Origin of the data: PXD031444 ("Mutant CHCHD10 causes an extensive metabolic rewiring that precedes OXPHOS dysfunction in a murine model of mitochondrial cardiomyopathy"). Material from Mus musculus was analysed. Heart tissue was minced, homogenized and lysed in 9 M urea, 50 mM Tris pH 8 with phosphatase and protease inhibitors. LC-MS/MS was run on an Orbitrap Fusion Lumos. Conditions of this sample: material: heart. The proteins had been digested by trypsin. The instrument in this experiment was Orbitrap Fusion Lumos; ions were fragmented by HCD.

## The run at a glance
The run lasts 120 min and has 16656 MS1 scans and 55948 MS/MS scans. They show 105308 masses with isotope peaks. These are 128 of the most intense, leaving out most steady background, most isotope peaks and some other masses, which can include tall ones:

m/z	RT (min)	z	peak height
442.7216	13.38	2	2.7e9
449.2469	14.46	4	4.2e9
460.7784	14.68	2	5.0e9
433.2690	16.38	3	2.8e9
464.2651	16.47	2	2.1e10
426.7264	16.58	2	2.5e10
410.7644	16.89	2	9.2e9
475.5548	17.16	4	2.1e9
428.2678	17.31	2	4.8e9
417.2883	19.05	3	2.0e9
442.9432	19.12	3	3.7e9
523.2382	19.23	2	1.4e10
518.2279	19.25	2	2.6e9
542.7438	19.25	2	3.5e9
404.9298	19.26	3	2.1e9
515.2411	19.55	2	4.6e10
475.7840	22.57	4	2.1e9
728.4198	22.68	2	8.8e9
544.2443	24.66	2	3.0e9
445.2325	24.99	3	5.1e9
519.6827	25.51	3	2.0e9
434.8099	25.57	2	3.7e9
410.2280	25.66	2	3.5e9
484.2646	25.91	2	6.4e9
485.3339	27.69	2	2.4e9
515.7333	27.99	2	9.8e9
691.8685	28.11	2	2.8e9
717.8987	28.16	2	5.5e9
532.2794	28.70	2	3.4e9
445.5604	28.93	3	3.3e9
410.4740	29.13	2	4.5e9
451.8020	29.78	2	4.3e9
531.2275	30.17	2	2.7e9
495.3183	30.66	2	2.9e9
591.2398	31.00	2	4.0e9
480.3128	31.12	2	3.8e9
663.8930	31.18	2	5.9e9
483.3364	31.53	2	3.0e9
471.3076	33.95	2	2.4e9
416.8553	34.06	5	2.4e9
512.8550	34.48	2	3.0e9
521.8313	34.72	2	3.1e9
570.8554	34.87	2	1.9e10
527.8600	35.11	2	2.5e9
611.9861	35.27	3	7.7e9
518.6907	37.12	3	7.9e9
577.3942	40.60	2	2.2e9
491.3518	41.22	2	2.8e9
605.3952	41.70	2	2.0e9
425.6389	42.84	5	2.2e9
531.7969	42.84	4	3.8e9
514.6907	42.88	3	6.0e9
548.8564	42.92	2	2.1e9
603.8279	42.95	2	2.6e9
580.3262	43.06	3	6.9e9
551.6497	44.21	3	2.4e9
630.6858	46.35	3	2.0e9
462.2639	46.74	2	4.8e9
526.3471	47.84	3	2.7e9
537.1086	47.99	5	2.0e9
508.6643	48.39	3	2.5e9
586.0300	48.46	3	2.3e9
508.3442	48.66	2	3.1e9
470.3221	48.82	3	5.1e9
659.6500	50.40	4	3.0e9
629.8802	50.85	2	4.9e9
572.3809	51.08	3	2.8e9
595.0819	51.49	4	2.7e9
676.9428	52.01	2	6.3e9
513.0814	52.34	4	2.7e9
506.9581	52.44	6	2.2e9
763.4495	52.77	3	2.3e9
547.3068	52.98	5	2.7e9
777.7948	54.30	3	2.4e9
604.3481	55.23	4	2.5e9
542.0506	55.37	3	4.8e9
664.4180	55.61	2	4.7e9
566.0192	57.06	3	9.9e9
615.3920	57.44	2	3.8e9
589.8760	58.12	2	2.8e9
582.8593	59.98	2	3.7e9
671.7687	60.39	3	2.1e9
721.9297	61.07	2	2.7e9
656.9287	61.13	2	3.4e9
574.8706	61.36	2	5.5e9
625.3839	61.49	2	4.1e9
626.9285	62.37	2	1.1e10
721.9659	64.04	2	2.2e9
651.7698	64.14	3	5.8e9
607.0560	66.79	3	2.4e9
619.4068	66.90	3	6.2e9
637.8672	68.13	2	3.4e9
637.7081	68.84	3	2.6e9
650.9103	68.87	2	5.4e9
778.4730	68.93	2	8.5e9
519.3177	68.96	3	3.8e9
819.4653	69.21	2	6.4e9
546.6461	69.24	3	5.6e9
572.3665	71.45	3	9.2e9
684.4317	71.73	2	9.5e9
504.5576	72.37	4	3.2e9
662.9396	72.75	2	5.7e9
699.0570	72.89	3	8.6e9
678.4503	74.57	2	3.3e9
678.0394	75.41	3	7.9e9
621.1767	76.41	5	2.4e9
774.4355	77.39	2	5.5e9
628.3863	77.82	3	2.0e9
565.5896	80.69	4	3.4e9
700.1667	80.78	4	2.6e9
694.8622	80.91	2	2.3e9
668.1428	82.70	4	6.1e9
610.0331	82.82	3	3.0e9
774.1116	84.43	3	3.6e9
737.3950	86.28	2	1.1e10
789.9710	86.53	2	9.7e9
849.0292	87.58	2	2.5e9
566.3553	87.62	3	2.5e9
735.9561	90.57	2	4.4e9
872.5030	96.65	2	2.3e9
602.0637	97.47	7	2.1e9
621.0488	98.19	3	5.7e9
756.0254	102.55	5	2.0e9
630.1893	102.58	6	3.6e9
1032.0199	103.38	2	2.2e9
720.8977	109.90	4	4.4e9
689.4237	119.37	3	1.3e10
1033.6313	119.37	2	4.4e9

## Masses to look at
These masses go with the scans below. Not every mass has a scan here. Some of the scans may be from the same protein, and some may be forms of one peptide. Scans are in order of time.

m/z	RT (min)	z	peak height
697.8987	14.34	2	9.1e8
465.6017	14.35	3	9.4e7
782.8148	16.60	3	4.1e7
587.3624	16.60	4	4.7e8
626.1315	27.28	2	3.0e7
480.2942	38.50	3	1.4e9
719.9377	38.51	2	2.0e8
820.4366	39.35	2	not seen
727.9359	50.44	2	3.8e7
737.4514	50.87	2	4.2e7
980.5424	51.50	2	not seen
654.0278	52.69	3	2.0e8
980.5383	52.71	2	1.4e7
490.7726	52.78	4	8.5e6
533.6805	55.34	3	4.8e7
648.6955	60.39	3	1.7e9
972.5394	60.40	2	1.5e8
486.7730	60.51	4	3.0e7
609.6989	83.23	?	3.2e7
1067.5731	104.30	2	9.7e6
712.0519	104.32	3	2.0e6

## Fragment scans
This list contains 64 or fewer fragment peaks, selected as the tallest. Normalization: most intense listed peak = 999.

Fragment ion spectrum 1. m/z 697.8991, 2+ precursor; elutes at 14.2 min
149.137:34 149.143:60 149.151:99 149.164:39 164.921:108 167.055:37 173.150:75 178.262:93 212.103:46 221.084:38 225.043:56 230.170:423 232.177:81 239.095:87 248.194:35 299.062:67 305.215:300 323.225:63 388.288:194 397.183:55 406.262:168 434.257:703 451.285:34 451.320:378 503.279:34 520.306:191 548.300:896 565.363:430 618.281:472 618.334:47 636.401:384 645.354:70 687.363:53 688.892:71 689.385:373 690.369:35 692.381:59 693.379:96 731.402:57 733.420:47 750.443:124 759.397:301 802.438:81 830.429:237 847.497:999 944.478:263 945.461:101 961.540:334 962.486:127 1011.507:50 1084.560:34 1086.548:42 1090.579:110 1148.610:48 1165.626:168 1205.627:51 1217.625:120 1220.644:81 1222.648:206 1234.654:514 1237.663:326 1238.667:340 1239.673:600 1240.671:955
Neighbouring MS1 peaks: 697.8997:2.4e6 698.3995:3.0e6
Top candidate: [TMTpro]-ENPNANK[TMTpro]
Match probability: 99%
Protein: Myosin-6 (Myh6, Q02566)
Fragment annotation: 212.103 is int. NP, 305.215 is tag ion, 397.183 is int. NPNA, 406.262 is a1+, 434.257 is b1+, 451.320 is y1+, 520.306 is a2+, 548.300 is b2+, 565.363 is y2+, 636.401 is y3+, 645.354 is b3+, 688.892 is p-H2O++, 689.385 is p-NH3++, 731.402 is a4+, 733.420 is y4-NH3+, 750.443 is y4+, 759.397 is b4+, 802.438 is a5+, 830.429 is b5+, 847.497 is y5+, 944.478 is b6+, 961.540 is y6+

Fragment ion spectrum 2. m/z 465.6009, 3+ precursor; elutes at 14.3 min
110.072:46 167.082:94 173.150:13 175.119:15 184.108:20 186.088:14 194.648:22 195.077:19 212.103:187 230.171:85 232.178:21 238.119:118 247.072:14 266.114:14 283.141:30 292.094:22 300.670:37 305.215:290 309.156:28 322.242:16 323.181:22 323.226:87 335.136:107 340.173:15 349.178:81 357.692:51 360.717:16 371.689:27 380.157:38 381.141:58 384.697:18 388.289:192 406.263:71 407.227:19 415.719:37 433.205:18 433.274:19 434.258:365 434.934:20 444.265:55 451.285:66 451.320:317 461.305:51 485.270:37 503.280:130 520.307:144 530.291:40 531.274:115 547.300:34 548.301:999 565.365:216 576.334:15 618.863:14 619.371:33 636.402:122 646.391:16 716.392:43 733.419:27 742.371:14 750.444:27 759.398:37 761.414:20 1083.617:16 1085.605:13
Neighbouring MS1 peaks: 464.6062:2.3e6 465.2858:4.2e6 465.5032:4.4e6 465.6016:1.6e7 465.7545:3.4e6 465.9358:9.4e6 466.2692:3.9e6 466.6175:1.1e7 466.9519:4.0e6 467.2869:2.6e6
The same neutral mass as scan 1, at another charge and at about the same time. The peaks in common include that scan's b1+, b2+, b4+, y1+, y2+, y3+ and y4+.
Top candidate: [TMTpro]-ENPNANK[TMTpro]
Match probability: 99%
Protein: Myosin-6 (Myh6, Q02566)
Fragment annotation: 184.108 is int. NP-CO, 186.088 is int. NA, 212.103 is int. NP, 283.141 is int. PNA, 305.215 is tag ion, 406.263 is a1+, 434.258 is b1+, 451.320 is y1+, 520.307 is a2+, 530.291 is b2-H2O+, 531.274 is b2-NH3+, 548.301 is b2+, 565.365 is y2+, 619.371 is y3-NH3+, 636.402 is y3+, 733.419 is y4-NH3+, 742.371 is b4-NH3+, 750.444 is y4+, 759.398 is b4+

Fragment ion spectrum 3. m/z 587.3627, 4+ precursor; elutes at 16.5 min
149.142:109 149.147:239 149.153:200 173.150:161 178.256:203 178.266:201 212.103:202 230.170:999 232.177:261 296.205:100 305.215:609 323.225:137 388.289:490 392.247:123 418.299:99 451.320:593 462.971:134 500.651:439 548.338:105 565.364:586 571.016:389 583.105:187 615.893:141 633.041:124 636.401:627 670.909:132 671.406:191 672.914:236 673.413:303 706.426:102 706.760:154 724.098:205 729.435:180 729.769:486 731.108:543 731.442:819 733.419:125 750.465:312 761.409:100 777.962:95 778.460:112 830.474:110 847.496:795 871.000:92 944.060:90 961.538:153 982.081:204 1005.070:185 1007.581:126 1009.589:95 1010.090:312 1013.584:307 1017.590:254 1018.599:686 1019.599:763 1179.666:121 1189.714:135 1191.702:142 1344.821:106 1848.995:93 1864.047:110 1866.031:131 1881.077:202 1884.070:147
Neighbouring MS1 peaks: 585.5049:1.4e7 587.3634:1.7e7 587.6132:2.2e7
Compared with scan 1, this peptide measures about 951.64 Da heavier. Recurring here: that scan's y1+, y2+, y3+, y5+ and y6+.
Top candidate: [TMTpro]-SK[TMTpro]K[TMTpro]ENPNANK[TMTpro]
Match probability: 99%
Protein: Myosin-6 (Myh6, Q02566)
Fragment annotation: 305.215 is tag ion, 392.247 is b1+, 451.320 is y1+, 500.651 is b5+++, 548.338 is y2-NH3+, 565.364 is y2+, 571.016 is b7+++, 583.105 is p-NH3++++, 636.401 is y3+, 733.419 is y4-NH3+, 750.465 is b5++, 830.474 is y5-NH3+, 847.496 is y5+, 961.538 is y6+

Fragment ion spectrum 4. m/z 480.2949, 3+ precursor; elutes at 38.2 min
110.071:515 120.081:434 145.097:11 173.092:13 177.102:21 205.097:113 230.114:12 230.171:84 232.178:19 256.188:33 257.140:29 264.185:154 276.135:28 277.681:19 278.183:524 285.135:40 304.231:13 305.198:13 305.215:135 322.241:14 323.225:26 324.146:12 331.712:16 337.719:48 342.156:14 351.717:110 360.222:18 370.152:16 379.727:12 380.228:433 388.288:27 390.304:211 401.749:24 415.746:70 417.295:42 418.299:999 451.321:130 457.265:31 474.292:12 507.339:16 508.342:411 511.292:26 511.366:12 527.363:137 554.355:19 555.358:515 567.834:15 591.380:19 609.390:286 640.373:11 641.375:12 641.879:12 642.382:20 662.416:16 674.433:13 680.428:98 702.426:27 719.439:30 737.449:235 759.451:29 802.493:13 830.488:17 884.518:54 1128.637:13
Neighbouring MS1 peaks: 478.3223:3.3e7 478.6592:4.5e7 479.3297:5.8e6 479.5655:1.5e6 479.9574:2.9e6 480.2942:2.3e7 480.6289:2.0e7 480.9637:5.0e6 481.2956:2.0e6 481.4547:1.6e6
Top candidate: [TMTpro]-IHFGATGK[TMTpro]
Match probability: 99%
Protein: Myosin-6 (Myh6, Q02566) (or a close relative)
Fragment annotation: 110.071 is immonium H, 120.081 is immonium F, 145.097 is int. AT-CO, 173.092 is int. AT, 177.102 is int. FG-CO, 205.097 is int. FG, 230.114 is int. GAT, 257.140 is int. HF-CO, 276.135 is int. FGA, 278.183 is b2++, 285.135 is int. HF, 305.198 is y3++, 305.215 is tag ion, 331.712 is y4-H2O++, 342.156 is int. HFG, 351.717 is b3++, 360.222 is y5-H2O++, 380.228 is b4++, 390.304 is a1+, 415.746 is b5++, 418.299 is b1+, 451.321 is y1+, 457.265 is b6-H2O++, 474.292 is p-H2O+++, 508.342 is y2+, 511.292 is y7++, 527.363 is a2+, 555.358 is b2+, 591.380 is y3-H2O+, 609.390 is y3+, 662.416 is y4-H2O+, 674.433 is a3+, 680.428 is y4+, 702.426 is b3+, 719.439 is y5-H2O+, 737.449 is y5+, 759.451 is b4+, 802.493 is a5+, 830.488 is b5+, 884.518 is y6+

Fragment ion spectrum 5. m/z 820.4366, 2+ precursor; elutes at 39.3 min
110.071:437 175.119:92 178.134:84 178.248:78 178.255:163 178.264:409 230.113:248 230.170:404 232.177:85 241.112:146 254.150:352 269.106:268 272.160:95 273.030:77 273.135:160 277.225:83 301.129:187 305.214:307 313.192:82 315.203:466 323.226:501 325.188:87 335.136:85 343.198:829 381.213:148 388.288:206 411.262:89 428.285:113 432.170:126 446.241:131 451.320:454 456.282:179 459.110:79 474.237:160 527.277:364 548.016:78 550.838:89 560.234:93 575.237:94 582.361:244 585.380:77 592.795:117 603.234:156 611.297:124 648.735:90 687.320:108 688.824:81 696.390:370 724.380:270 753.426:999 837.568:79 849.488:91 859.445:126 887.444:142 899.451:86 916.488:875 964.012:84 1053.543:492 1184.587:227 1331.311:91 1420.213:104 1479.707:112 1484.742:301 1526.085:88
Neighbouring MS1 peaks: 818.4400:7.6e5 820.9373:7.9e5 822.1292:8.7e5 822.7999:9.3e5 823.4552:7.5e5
Top candidate: LTGAIMHYGNMK[TMTpro]
Match probability: 99%
Protein: Myosin-6 (Myh6, Q02566)
Fragment annotation: 110.071 is immonium H, 230.113 is int. TGA, 241.112 is int. MH-CO, 254.150 is b3-H2O+, 269.106 is int. MH, 272.160 is b3+, 273.135 is int. HY-CO, 301.129 is int. HY, 305.214 is tag ion, 315.203 is a4+, 325.188 is b4-H2O+, 335.136 is int. YGN, 343.198 is b4+, 428.285 is a5+, 432.170 is int. MHY, 451.320 is y1+, 456.282 is b5+, 527.277 is y6++, 582.361 is y2+, 592.795 is y7++, 696.390 is a7+, 724.380 is b7+, 753.426 is y4+, 859.445 is a8+, 887.444 is b8+, 916.488 is y5+, 1053.543 is y6+, 1184.587 is y7+

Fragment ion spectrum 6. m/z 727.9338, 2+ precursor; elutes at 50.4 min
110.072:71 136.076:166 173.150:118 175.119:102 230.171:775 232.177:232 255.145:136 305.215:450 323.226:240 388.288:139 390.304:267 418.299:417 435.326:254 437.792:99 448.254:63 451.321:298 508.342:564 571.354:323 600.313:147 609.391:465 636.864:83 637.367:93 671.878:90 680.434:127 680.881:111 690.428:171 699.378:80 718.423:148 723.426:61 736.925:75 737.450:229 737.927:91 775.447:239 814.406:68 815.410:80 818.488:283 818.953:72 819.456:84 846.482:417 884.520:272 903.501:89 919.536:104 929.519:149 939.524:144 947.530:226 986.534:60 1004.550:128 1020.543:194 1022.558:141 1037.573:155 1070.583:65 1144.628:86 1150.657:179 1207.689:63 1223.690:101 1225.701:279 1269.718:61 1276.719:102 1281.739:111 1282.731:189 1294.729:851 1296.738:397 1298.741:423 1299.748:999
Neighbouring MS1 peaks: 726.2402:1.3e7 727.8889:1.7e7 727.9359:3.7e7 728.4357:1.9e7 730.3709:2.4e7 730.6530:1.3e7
Against scan 4, the neutral mass is about 15.99 Da heavier. The peaks in common include scan 4's b1+, y1+, y2+, y3+, y4+, y5+ and y6+. Shifted by that mass: scan 4's b2+ to 571.354, b3+ to 718.423, b4+ to 775.447, b5+ to 846.482.
Top candidate: [TMTpro]-IH[Oxidation]FGATGK[TMTpro]
Match probability: 90%
Protein: Myosin-6 (Myh6, Q02566) (or a close relative)
Fragment annotation: 110.072 is immonium H, 305.215 is tag ion, 390.304 is a1+, 418.299 is b1+, 451.321 is y1+, 508.342 is y2+, 571.354 is b2+, 609.391 is y3+, 680.434 is y4+, 690.428 is a3+, 718.423 is b3+, 737.450 is y5+, 775.447 is b4+, 818.488 is a5+, 846.482 is b5+, 884.520 is y6+, 919.536 is a6+, 929.519 is b6-H2O+, 947.530 is b6+, 986.534 is b7-H2O+, 1004.550 is b7+, 1020.543 is y7-NH3+, 1037.573 is y7+

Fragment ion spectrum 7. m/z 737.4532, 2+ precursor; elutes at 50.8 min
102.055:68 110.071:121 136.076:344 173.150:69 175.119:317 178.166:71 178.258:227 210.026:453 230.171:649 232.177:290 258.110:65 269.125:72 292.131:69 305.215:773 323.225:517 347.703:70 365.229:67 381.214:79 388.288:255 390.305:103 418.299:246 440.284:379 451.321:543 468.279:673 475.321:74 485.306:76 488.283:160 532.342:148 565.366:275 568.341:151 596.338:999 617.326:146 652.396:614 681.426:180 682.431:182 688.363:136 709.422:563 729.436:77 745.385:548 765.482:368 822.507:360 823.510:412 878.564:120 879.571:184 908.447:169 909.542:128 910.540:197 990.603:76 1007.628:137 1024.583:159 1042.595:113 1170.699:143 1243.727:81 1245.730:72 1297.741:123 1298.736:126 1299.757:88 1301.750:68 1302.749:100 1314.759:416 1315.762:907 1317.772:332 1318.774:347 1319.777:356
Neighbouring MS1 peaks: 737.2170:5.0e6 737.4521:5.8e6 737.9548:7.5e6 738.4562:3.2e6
Top candidate: [TMTpro]-YQILSNK[TMTpro]
Match probability: 98%
Protein: Myosin-6 (Myh6, Q02566) (or a close relative)
Fragment annotation: 136.076 is immonium Y, 305.215 is tag ion, 440.284 is a1+, 451.321 is y1+, 468.279 is b1+, 565.366 is y2+, 568.341 is a2+, 596.338 is b2+, 652.396 is y3+, 681.426 is a3+, 709.422 is b3+, 765.482 is y4+, 822.507 is b4+, 878.564 is y5+, 909.542 is b5+

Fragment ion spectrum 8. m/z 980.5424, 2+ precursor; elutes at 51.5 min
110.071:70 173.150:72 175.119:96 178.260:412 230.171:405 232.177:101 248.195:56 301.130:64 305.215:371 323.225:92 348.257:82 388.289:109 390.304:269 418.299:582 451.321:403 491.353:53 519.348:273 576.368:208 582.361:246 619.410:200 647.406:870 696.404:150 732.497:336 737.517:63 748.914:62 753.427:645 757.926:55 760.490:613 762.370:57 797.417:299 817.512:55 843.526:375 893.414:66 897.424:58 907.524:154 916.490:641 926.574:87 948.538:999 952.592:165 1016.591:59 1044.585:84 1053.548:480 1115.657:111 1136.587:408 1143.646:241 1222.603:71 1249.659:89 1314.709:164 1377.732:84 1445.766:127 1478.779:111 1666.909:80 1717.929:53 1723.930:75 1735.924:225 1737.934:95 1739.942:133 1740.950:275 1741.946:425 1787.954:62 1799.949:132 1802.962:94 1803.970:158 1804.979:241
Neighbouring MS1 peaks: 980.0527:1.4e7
Relative to scan 5, the neutral mass is about 320.21 Da heavier. Shared peaks include that scan's y1+, y2+, y4+, y5+ and y6+. Moved by the same mass: scan 5's b7+ to 1044.585.
Top candidate: [TMTpro]-LTGAIM[Oxidation]HYGNMK[TMTpro]
Match probability: 90%
Protein: Myosin-6 (Myh6, Q02566)
Fragment annotation: 110.071 is immonium H, 301.130 is int. HY, 305.215 is tag ion, 390.304 is a1+, 418.299 is b1+, 451.321 is y1+, 491.353 is a2+, 519.348 is b2+, 576.368 is b3+, 582.361 is y2+, 619.410 is a4+, 647.406 is b4+, 696.404 is y3+, 732.497 is a5+, 753.427 is y4+, 760.490 is b5+, 843.526 is b6-CH4SO+, 907.524 is b6+, 916.490 is y5+, 948.538 is p-CH4SO++, 1016.591 is a7+, 1044.585 is b7+, 1053.548 is y6+, 1136.587 is y7-CH4SO+, 1143.646 is b8-CH4SO+, 1314.709 is b10-CH4SO+, 1377.732 is y10-CH4SO+, 1478.779 is y11-CH4SO+

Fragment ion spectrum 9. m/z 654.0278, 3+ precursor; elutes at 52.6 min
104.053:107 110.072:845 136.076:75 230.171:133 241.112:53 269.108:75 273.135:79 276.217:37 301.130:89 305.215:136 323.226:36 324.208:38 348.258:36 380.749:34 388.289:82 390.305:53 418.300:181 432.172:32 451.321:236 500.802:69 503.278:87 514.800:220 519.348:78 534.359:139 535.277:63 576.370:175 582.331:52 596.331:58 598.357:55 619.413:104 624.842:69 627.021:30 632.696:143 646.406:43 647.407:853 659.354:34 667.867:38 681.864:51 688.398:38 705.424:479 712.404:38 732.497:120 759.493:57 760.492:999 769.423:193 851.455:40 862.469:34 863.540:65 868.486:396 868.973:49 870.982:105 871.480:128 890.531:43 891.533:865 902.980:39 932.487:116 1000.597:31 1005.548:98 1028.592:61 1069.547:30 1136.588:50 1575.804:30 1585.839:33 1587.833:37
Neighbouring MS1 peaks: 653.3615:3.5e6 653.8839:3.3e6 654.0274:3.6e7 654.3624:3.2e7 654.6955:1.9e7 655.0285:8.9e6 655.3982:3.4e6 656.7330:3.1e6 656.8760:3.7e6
The same neutral mass as scan 8, at another charge. A modification may sit on another residue here, which would move the fragments between the two sites. The peaks in common include that scan's b1+, b2+, b3+, b4+, b5+ and y1+.
Top candidate: [TMTpro]-LTGAIMHYGNM[Oxidation]K[TMTpro]
Match probability: 99%
Protein: Myosin-6 (Myh6, Q02566)
Fragment annotation: 104.053 is immonium M, 110.072 is immonium H, 136.076 is immonium Y, 241.112 is int. MH-CO, 269.108 is int. MH, 273.135 is int. HY-CO, 301.130 is int. HY, 305.215 is tag ion, 390.305 is a1+, 418.300 is b1+, 432.172 is int. MHY, 451.321 is y1+, 503.278 is y6-CH4SO++, 514.800 is b7++, 519.348 is b2+, 534.359 is y2-CH4SO+, 535.277 is y6++, 576.370 is b3+, 596.331 is b8++, 598.357 is y2+, 619.413 is a4+, 624.842 is b9++, 632.696 is p-CH4SO+++, 647.407 is b4+, 681.864 is b10++, 705.424 is y4-CH4SO+, 712.404 is y3+, 732.497 is a5+, 760.492 is b5+, 769.423 is y4+, 863.540 is a6+, 868.486 is y5-CH4SO+, 891.533 is b6+, 932.487 is y5+, 1000.597 is a7+, 1005.548 is y6-CH4SO+, 1028.592 is b7+, 1069.547 is y6+, 1136.588 is y7-CH4SO+

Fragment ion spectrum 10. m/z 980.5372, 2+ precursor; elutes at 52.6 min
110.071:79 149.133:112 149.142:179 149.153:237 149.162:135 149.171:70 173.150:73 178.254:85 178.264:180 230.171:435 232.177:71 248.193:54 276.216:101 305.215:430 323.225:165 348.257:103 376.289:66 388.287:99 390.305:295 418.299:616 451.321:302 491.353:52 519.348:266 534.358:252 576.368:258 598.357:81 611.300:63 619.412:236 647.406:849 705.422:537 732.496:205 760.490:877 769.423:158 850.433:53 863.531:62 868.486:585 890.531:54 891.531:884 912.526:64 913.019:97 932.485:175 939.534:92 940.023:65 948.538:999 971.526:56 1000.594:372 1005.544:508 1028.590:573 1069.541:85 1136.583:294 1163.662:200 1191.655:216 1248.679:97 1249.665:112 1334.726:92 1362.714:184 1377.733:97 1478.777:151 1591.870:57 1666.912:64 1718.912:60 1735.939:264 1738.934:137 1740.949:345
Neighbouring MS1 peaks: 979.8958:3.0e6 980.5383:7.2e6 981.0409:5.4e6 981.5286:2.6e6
The same neutral mass as scan 9, at another charge and at about the same time. The peaks in common include that scan's b5+, b6+, b7+, y1+, y2+, y4+, y5+ and y6+.
Top candidate: [TMTpro]-LTGAIMHYGNM[Oxidation]K[TMTpro]
Match probability: 99%
Protein: Myosin-6 (Myh6, Q02566)
Fragment annotation: 110.071 is immonium H, 305.215 is tag ion, 390.305 is a1+, 418.299 is b1+, 451.321 is y1+, 491.353 is a2+, 519.348 is b2+, 534.358 is y2-CH4SO+, 576.368 is b3+, 598.357 is y2+, 619.412 is a4+, 647.406 is b4+, 705.422 is y4-CH4SO+, 732.496 is a5+, 760.490 is b5+, 769.423 is y4+, 863.531 is a6+, 868.486 is y5-CH4SO+, 891.531 is b6+, 932.485 is y5+, 948.538 is p-CH4SO++, 971.526 is p-H2O++, 1000.594 is a7+, 1005.544 is y6-CH4SO+, 1028.590 is b7+, 1069.541 is y6+, 1136.583 is y7-CH4SO+, 1163.662 is a8+, 1191.655 is b8+, 1248.679 is b9+, 1249.665 is y8-CH4SO+, 1334.726 is a10+, 1362.714 is b10+, 1377.733 is y10-CH4SO+, 1478.777 is y11-CH4SO+

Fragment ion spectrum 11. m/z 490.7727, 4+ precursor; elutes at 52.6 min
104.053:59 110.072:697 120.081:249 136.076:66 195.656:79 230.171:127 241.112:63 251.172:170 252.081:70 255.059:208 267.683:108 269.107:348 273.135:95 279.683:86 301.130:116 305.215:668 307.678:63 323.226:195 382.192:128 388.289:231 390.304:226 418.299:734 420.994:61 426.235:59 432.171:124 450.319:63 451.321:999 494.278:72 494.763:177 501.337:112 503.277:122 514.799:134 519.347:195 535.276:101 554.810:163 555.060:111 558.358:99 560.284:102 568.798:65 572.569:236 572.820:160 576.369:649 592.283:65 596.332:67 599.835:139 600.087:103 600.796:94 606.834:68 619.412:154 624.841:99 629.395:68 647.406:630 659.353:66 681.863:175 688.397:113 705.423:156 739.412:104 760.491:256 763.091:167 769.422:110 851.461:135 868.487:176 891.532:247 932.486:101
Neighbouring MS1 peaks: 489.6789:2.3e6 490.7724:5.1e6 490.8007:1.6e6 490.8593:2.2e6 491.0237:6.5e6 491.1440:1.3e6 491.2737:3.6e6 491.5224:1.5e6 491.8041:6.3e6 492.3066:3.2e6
The same neutral mass as scan 9, in a different charge state and at about the same time. Recurring here: scan 9's b7++, b8++, b9++, b10++, y1+, y4+, y5+ and y6++.
Top candidate: [TMTpro]-LTGAIMHYGNM[Oxidation]K[TMTpro]
Match probability: 99%
Protein: Myosin-6 (Myh6, Q02566)
Fragment annotation: 104.053 is immonium M, 110.072 is immonium H, 136.076 is immonium Y, 241.112 is int. MH-CO, 269.107 is int. MH, 273.135 is int. HY-CO, 301.130 is int. HY, 305.215 is tag ion, 382.192 is int. IMH, 390.304 is a1+, 418.299 is b1+, 432.171 is int. MHY, 451.321 is y1+, 501.337 is b2-H2O+, 503.277 is y6-CH4SO++, 514.799 is b7++, 519.347 is b2+, 535.276 is y6++, 558.358 is b3-H2O+, 568.798 is y7-CH4SO++, 576.369 is b3+, 592.283 is y7-NH3++, 596.332 is b8++, 600.796 is y7++, 619.412 is a4+, 624.841 is b9++, 629.395 is b4-H2O+, 647.406 is b4+, 681.863 is b10++, 705.423 is y4-CH4SO+, 760.491 is b5+, 769.422 is y4+, 868.487 is y5-CH4SO+, 891.532 is b6+, 932.486 is y5+

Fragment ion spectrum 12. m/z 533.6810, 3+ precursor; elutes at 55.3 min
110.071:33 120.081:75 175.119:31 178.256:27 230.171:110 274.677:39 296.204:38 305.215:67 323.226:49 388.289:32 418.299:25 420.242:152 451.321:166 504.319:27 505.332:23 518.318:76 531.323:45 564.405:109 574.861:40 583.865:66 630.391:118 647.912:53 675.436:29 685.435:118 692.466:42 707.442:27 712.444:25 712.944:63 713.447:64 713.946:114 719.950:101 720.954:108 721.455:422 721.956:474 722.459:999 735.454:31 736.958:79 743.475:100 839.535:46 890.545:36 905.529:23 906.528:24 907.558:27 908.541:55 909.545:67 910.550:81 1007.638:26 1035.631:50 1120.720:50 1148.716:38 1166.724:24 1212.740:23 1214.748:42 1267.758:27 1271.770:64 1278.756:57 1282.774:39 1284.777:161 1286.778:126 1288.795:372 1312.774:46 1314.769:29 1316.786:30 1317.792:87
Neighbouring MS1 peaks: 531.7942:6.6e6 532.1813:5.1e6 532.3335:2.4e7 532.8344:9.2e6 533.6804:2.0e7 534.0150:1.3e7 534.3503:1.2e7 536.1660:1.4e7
Top candidate: [TMTpro]-SRVIFQLK[TMTpro]
Match probability: 99%
Protein: Myosin-6 (Myh6, Q02566) (or a close relative)
Fragment annotation: 120.081 is immonium F, 274.677 is b2++, 305.215 is tag ion, 451.321 is y1+, 518.318 is b6++, 531.323 is b2-NH3+, 564.405 is y2+, 574.861 is b7++, 630.391 is b3-NH3+, 675.436 is y3-NH3+, 692.466 is y3+, 743.475 is b4-NH3+, 839.535 is y4+, 890.545 is b5-NH3+, 1007.638 is a6+, 1035.631 is b6+, 1120.720 is a7+, 1148.716 is b7+

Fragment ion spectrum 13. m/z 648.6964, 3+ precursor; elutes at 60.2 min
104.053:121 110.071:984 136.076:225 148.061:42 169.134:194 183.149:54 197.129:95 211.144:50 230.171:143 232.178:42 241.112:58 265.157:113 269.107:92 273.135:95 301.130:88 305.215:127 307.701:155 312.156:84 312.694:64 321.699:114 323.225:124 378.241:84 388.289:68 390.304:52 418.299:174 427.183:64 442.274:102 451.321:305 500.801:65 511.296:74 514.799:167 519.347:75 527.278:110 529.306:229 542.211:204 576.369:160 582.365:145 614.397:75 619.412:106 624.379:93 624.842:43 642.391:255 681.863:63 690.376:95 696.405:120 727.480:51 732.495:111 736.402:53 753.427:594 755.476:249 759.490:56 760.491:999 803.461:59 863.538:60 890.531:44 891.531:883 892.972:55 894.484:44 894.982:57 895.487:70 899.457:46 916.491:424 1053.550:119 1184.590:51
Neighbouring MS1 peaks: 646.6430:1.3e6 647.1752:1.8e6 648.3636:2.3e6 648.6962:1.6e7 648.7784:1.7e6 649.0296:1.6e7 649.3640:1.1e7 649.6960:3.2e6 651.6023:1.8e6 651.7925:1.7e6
Compared with scan 5, this peptide measures about 304.21 Da heavier. Shared peaks include that scan's y1+, y2+, y4+, y5+, y6+, y6++ and y7+. Moved by the same mass: that scan's b3+ to 576.369, b5+ to 760.491.
Top candidate: [TMTpro]-LTGAIMHYGNMK[TMTpro]
Match probability: 99%
Protein: Myosin-6 (Myh6, Q02566)
Fragment annotation: 104.053 is immonium M, 110.071 is immonium H, 136.076 is immonium Y, 241.112 is int. MH-CO, 269.107 is int. MH, 273.135 is int. HY-CO, 301.130 is int. HY, 305.215 is tag ion, 390.304 is a1+, 418.299 is b1+, 451.321 is y1+, 514.799 is b7++, 519.347 is b2+, 527.278 is y6++, 576.369 is b3+, 582.365 is y2+, 624.842 is b9++, 681.863 is b10++, 696.405 is y3+, 732.495 is a5+, 736.402 is y4-NH3+, 753.427 is y4+, 760.491 is b5+, 863.538 is a6+, 891.531 is b6+, 899.457 is y5-NH3+, 916.491 is y5+, 1053.550 is y6+, 1184.590 is y7+

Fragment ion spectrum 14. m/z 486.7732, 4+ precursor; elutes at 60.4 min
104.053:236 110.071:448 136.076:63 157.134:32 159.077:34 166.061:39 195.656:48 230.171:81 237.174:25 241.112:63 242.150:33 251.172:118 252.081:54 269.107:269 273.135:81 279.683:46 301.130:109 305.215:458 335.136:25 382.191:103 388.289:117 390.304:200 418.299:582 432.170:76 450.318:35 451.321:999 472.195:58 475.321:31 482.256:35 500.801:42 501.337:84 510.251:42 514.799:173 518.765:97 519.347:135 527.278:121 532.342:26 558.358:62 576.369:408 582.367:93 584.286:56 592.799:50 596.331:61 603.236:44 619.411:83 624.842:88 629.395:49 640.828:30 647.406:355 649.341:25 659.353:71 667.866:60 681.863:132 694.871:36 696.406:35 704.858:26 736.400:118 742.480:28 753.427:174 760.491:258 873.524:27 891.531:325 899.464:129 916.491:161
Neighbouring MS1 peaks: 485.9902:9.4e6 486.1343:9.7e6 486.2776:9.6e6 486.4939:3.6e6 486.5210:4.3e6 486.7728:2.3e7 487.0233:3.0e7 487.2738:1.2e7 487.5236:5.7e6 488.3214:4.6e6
Same neutral mass as scan 13, in a different charge state and at about the same time. Shared peaks include that scan's b9++, b10++, y1+, y2+, y3+, y4+, y5+ and y6++.
Top candidate: [TMTpro]-LTGAIMHYGNMK[TMTpro]
Match probability: 99%
Protein: Myosin-6 (Myh6, Q02566)
Fragment annotation: 104.053 is immonium M, 110.071 is immonium H, 136.076 is immonium Y, 159.077 is int. TG, 241.112 is int. MH-CO, 242.150 is int. GAI, 269.107 is int. MH, 273.135 is int. HY-CO, 301.130 is int. HY, 305.215 is tag ion, 335.136 is int. YGN, 382.191 is int. IMH, 390.304 is a1+, 418.299 is b1+, 432.170 is int. MHY, 451.321 is y1+, 472.195 is int. HYGN, 501.337 is b2-H2O+, 514.799 is b7++, 518.765 is y6-NH3++, 519.347 is b2+, 527.278 is y6++, 558.358 is b3-H2O+, 576.369 is b3+, 582.367 is y2+, 584.286 is y7-NH3++, 592.799 is y7++, 596.331 is b8++, 619.411 is a4+, 624.842 is b9++, 629.395 is b4-H2O+, 640.828 is y8-NH3++, 647.406 is b4+, 649.341 is y8++, 681.863 is b10++, 696.406 is y3+, 704.858 is y10-NH3++, 736.400 is y4-NH3+, 742.480 is b5-H2O+, 753.427 is y4+, 760.491 is b5+, 873.524 is b6-H2O+, 891.531 is b6+, 899.464 is y5-NH3+, 916.491 is y5+

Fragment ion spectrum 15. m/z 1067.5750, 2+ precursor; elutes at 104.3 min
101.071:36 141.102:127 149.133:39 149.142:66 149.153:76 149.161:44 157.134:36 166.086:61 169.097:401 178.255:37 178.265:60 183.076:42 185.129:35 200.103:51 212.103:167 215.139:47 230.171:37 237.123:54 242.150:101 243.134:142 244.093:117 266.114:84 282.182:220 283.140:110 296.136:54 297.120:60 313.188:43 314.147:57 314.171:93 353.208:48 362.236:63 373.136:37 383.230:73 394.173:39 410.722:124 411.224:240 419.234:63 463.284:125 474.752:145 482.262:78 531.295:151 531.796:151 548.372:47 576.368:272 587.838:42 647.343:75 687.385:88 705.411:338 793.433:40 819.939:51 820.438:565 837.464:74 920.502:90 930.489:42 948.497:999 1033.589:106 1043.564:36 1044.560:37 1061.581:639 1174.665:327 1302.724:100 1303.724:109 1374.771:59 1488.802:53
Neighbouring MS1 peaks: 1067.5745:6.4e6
Top candidate: [TMTpro]-GTLEDQIIQANPALEAF
Match probability: 99%
Protein: Myosin-6 (Myh6, Q02566) (or a close relative)
Fragment annotation: 101.071 is immonium Q, 141.102 is int. PA-CO, 157.134 is int. AL-CO, 166.086 is y1+, 169.097 is int. PA, 185.129 is int. AL, 200.103 is int. QA, 212.103 is int. NP, 215.139 is int. TL, 237.123 is y2+, 242.150 is int. QI, 243.134 is int. LE, 244.093 is int. DQ, 282.182 is int. PAL, 283.140 is int. ANP, 313.188 is int. IQA, 314.147 is int. QAN, 314.171 is int. ALE, 362.236 is b1+, 373.136 is int. EDQ, 411.224 is int. PALE, 463.284 is b2+, 482.262 is int. PALEA, 548.372 is a3+, 576.368 is b3+, 647.343 is y6+, 705.411 is b4+, 820.438 is b5+, 920.502 is a6+, 930.489 is b6-H2O+, 948.497 is b6+, 1033.589 is a7+, 1043.564 is b7-H2O+, 1044.560 is b7-NH3+, 1061.581 is b7+, 1174.665 is b8+, 1302.724 is b9+, 1303.724 is b9+ isotope

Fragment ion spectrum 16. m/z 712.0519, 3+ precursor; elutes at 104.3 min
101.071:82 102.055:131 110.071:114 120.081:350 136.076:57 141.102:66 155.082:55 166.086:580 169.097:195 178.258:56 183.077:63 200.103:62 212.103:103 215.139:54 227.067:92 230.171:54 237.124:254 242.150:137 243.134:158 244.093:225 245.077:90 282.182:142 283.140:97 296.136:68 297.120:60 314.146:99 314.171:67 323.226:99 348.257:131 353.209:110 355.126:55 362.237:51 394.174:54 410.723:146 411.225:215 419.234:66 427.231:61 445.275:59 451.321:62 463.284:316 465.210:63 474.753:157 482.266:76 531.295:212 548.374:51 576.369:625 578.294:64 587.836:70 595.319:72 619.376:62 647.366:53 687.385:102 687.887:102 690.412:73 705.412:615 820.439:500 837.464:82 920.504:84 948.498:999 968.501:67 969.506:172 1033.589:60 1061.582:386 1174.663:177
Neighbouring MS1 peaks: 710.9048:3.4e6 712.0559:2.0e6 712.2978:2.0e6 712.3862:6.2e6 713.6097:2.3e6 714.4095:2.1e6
The same neutral mass as scan 15, at another charge and at about the same time. The peaks in common include scan 15's b3+, b4+, b5+, b6+, b7+, b8+, y1+ and y2+.
Top candidate: [TMTpro]-GTLEDQIIQANPALEAF
Match probability: 99%
Protein: Myosin-6 (Myh6, Q02566) (or a close relative)
Fragment annotation: 101.071 is immonium Q, 102.055 is immonium E, 120.081 is immonium F, 141.102 is int. PA-CO, 166.086 is y1+, 169.097 is int. PA, 200.103 is int. QA, 212.103 is int. NP, 215.139 is int. TL, 227.067 is int. ED-H2O, 237.124 is y2+, 242.150 is int. QI, 243.134 is int. LE, 244.093 is int. DQ, 245.077 is int. ED, 282.182 is int. PAL, 283.140 is int. ANP, 314.146 is int. QAN, 314.171 is int. ALE, 362.237 is b1+, 411.225 is int. PALE, 427.231 is int. IQAN, 445.275 is b2-H2O+, 463.284 is b2+, 548.374 is a3+, 576.369 is b3+, 705.412 is b4+, 820.439 is b5+, 920.504 is a6+, 948.498 is b6+, 1033.589 is a7+, 1061.582 is b7+, 1174.663 is b8+

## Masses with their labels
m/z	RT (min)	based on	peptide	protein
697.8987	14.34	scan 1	[TMTpro]-ENPNANK[TMTpro]	Myh6
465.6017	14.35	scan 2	[TMTpro]-ENPNANK[TMTpro]	Myh6
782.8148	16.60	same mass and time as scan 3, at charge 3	[TMTpro]-SK[TMTpro]K[TMTpro]ENPNANK[TMTpro]	Myh6
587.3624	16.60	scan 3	[TMTpro]-SK[TMTpro]K[TMTpro]ENPNANK[TMTpro]	Myh6
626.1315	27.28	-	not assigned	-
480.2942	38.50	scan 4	[TMTpro]-IHFGATGK[TMTpro]	Myh6 (or a close relative)
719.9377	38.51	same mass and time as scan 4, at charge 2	[TMTpro]-IHFGATGK[TMTpro]	Myh6 (or a close relative)
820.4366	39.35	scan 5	LTGAIMHYGNMK[TMTpro]	Myh6
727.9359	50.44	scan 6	[TMTpro]-IH[Oxidation]FGATGK[TMTpro]	Myh6 (or a close relative)
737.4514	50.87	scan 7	[TMTpro]-YQILSNK[TMTpro]	Myh6 (or a close relative)
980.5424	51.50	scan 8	[TMTpro]-LTGAIM[Oxidation]HYGNMK[TMTpro]	Myh6
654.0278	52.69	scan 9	[TMTpro]-LTGAIMHYGNM[Oxidation]K[TMTpro]	Myh6
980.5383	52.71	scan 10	[TMTpro]-LTGAIMHYGNM[Oxidation]K[TMTpro]	Myh6
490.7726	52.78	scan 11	[TMTpro]-LTGAIMHYGNM[Oxidation]K[TMTpro]	Myh6
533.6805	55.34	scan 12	[TMTpro]-SRVIFQLK[TMTpro]	Myh6 (or a close relative)
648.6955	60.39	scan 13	[TMTpro]-LTGAIMHYGNMK[TMTpro]	Myh6
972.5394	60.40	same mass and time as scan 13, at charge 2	[TMTpro]-LTGAIMHYGNMK[TMTpro]	Myh6
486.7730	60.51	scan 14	[TMTpro]-LTGAIMHYGNMK[TMTpro]	Myh6
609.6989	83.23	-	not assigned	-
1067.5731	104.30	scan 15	[TMTpro]-GTLEDQIIQANPALEAF	Myh6 (or a close relative)
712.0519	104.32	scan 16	[TMTpro]-GTLEDQIIQANPALEAF	Myh6 (or a close relative)

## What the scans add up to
- Scans 1, 2, 3, 4, 5, 6, 7, 8, 9, 10, 11, 12, 13, 14, 15 and 16: 7 peptides of Myosin-6 (Myh6, Q02566). These scans cover residues 205-231, 251-258, 272-279, 288-294 and 353-364 of its 1938 residues. 4 of the peptides could also come from a close relative.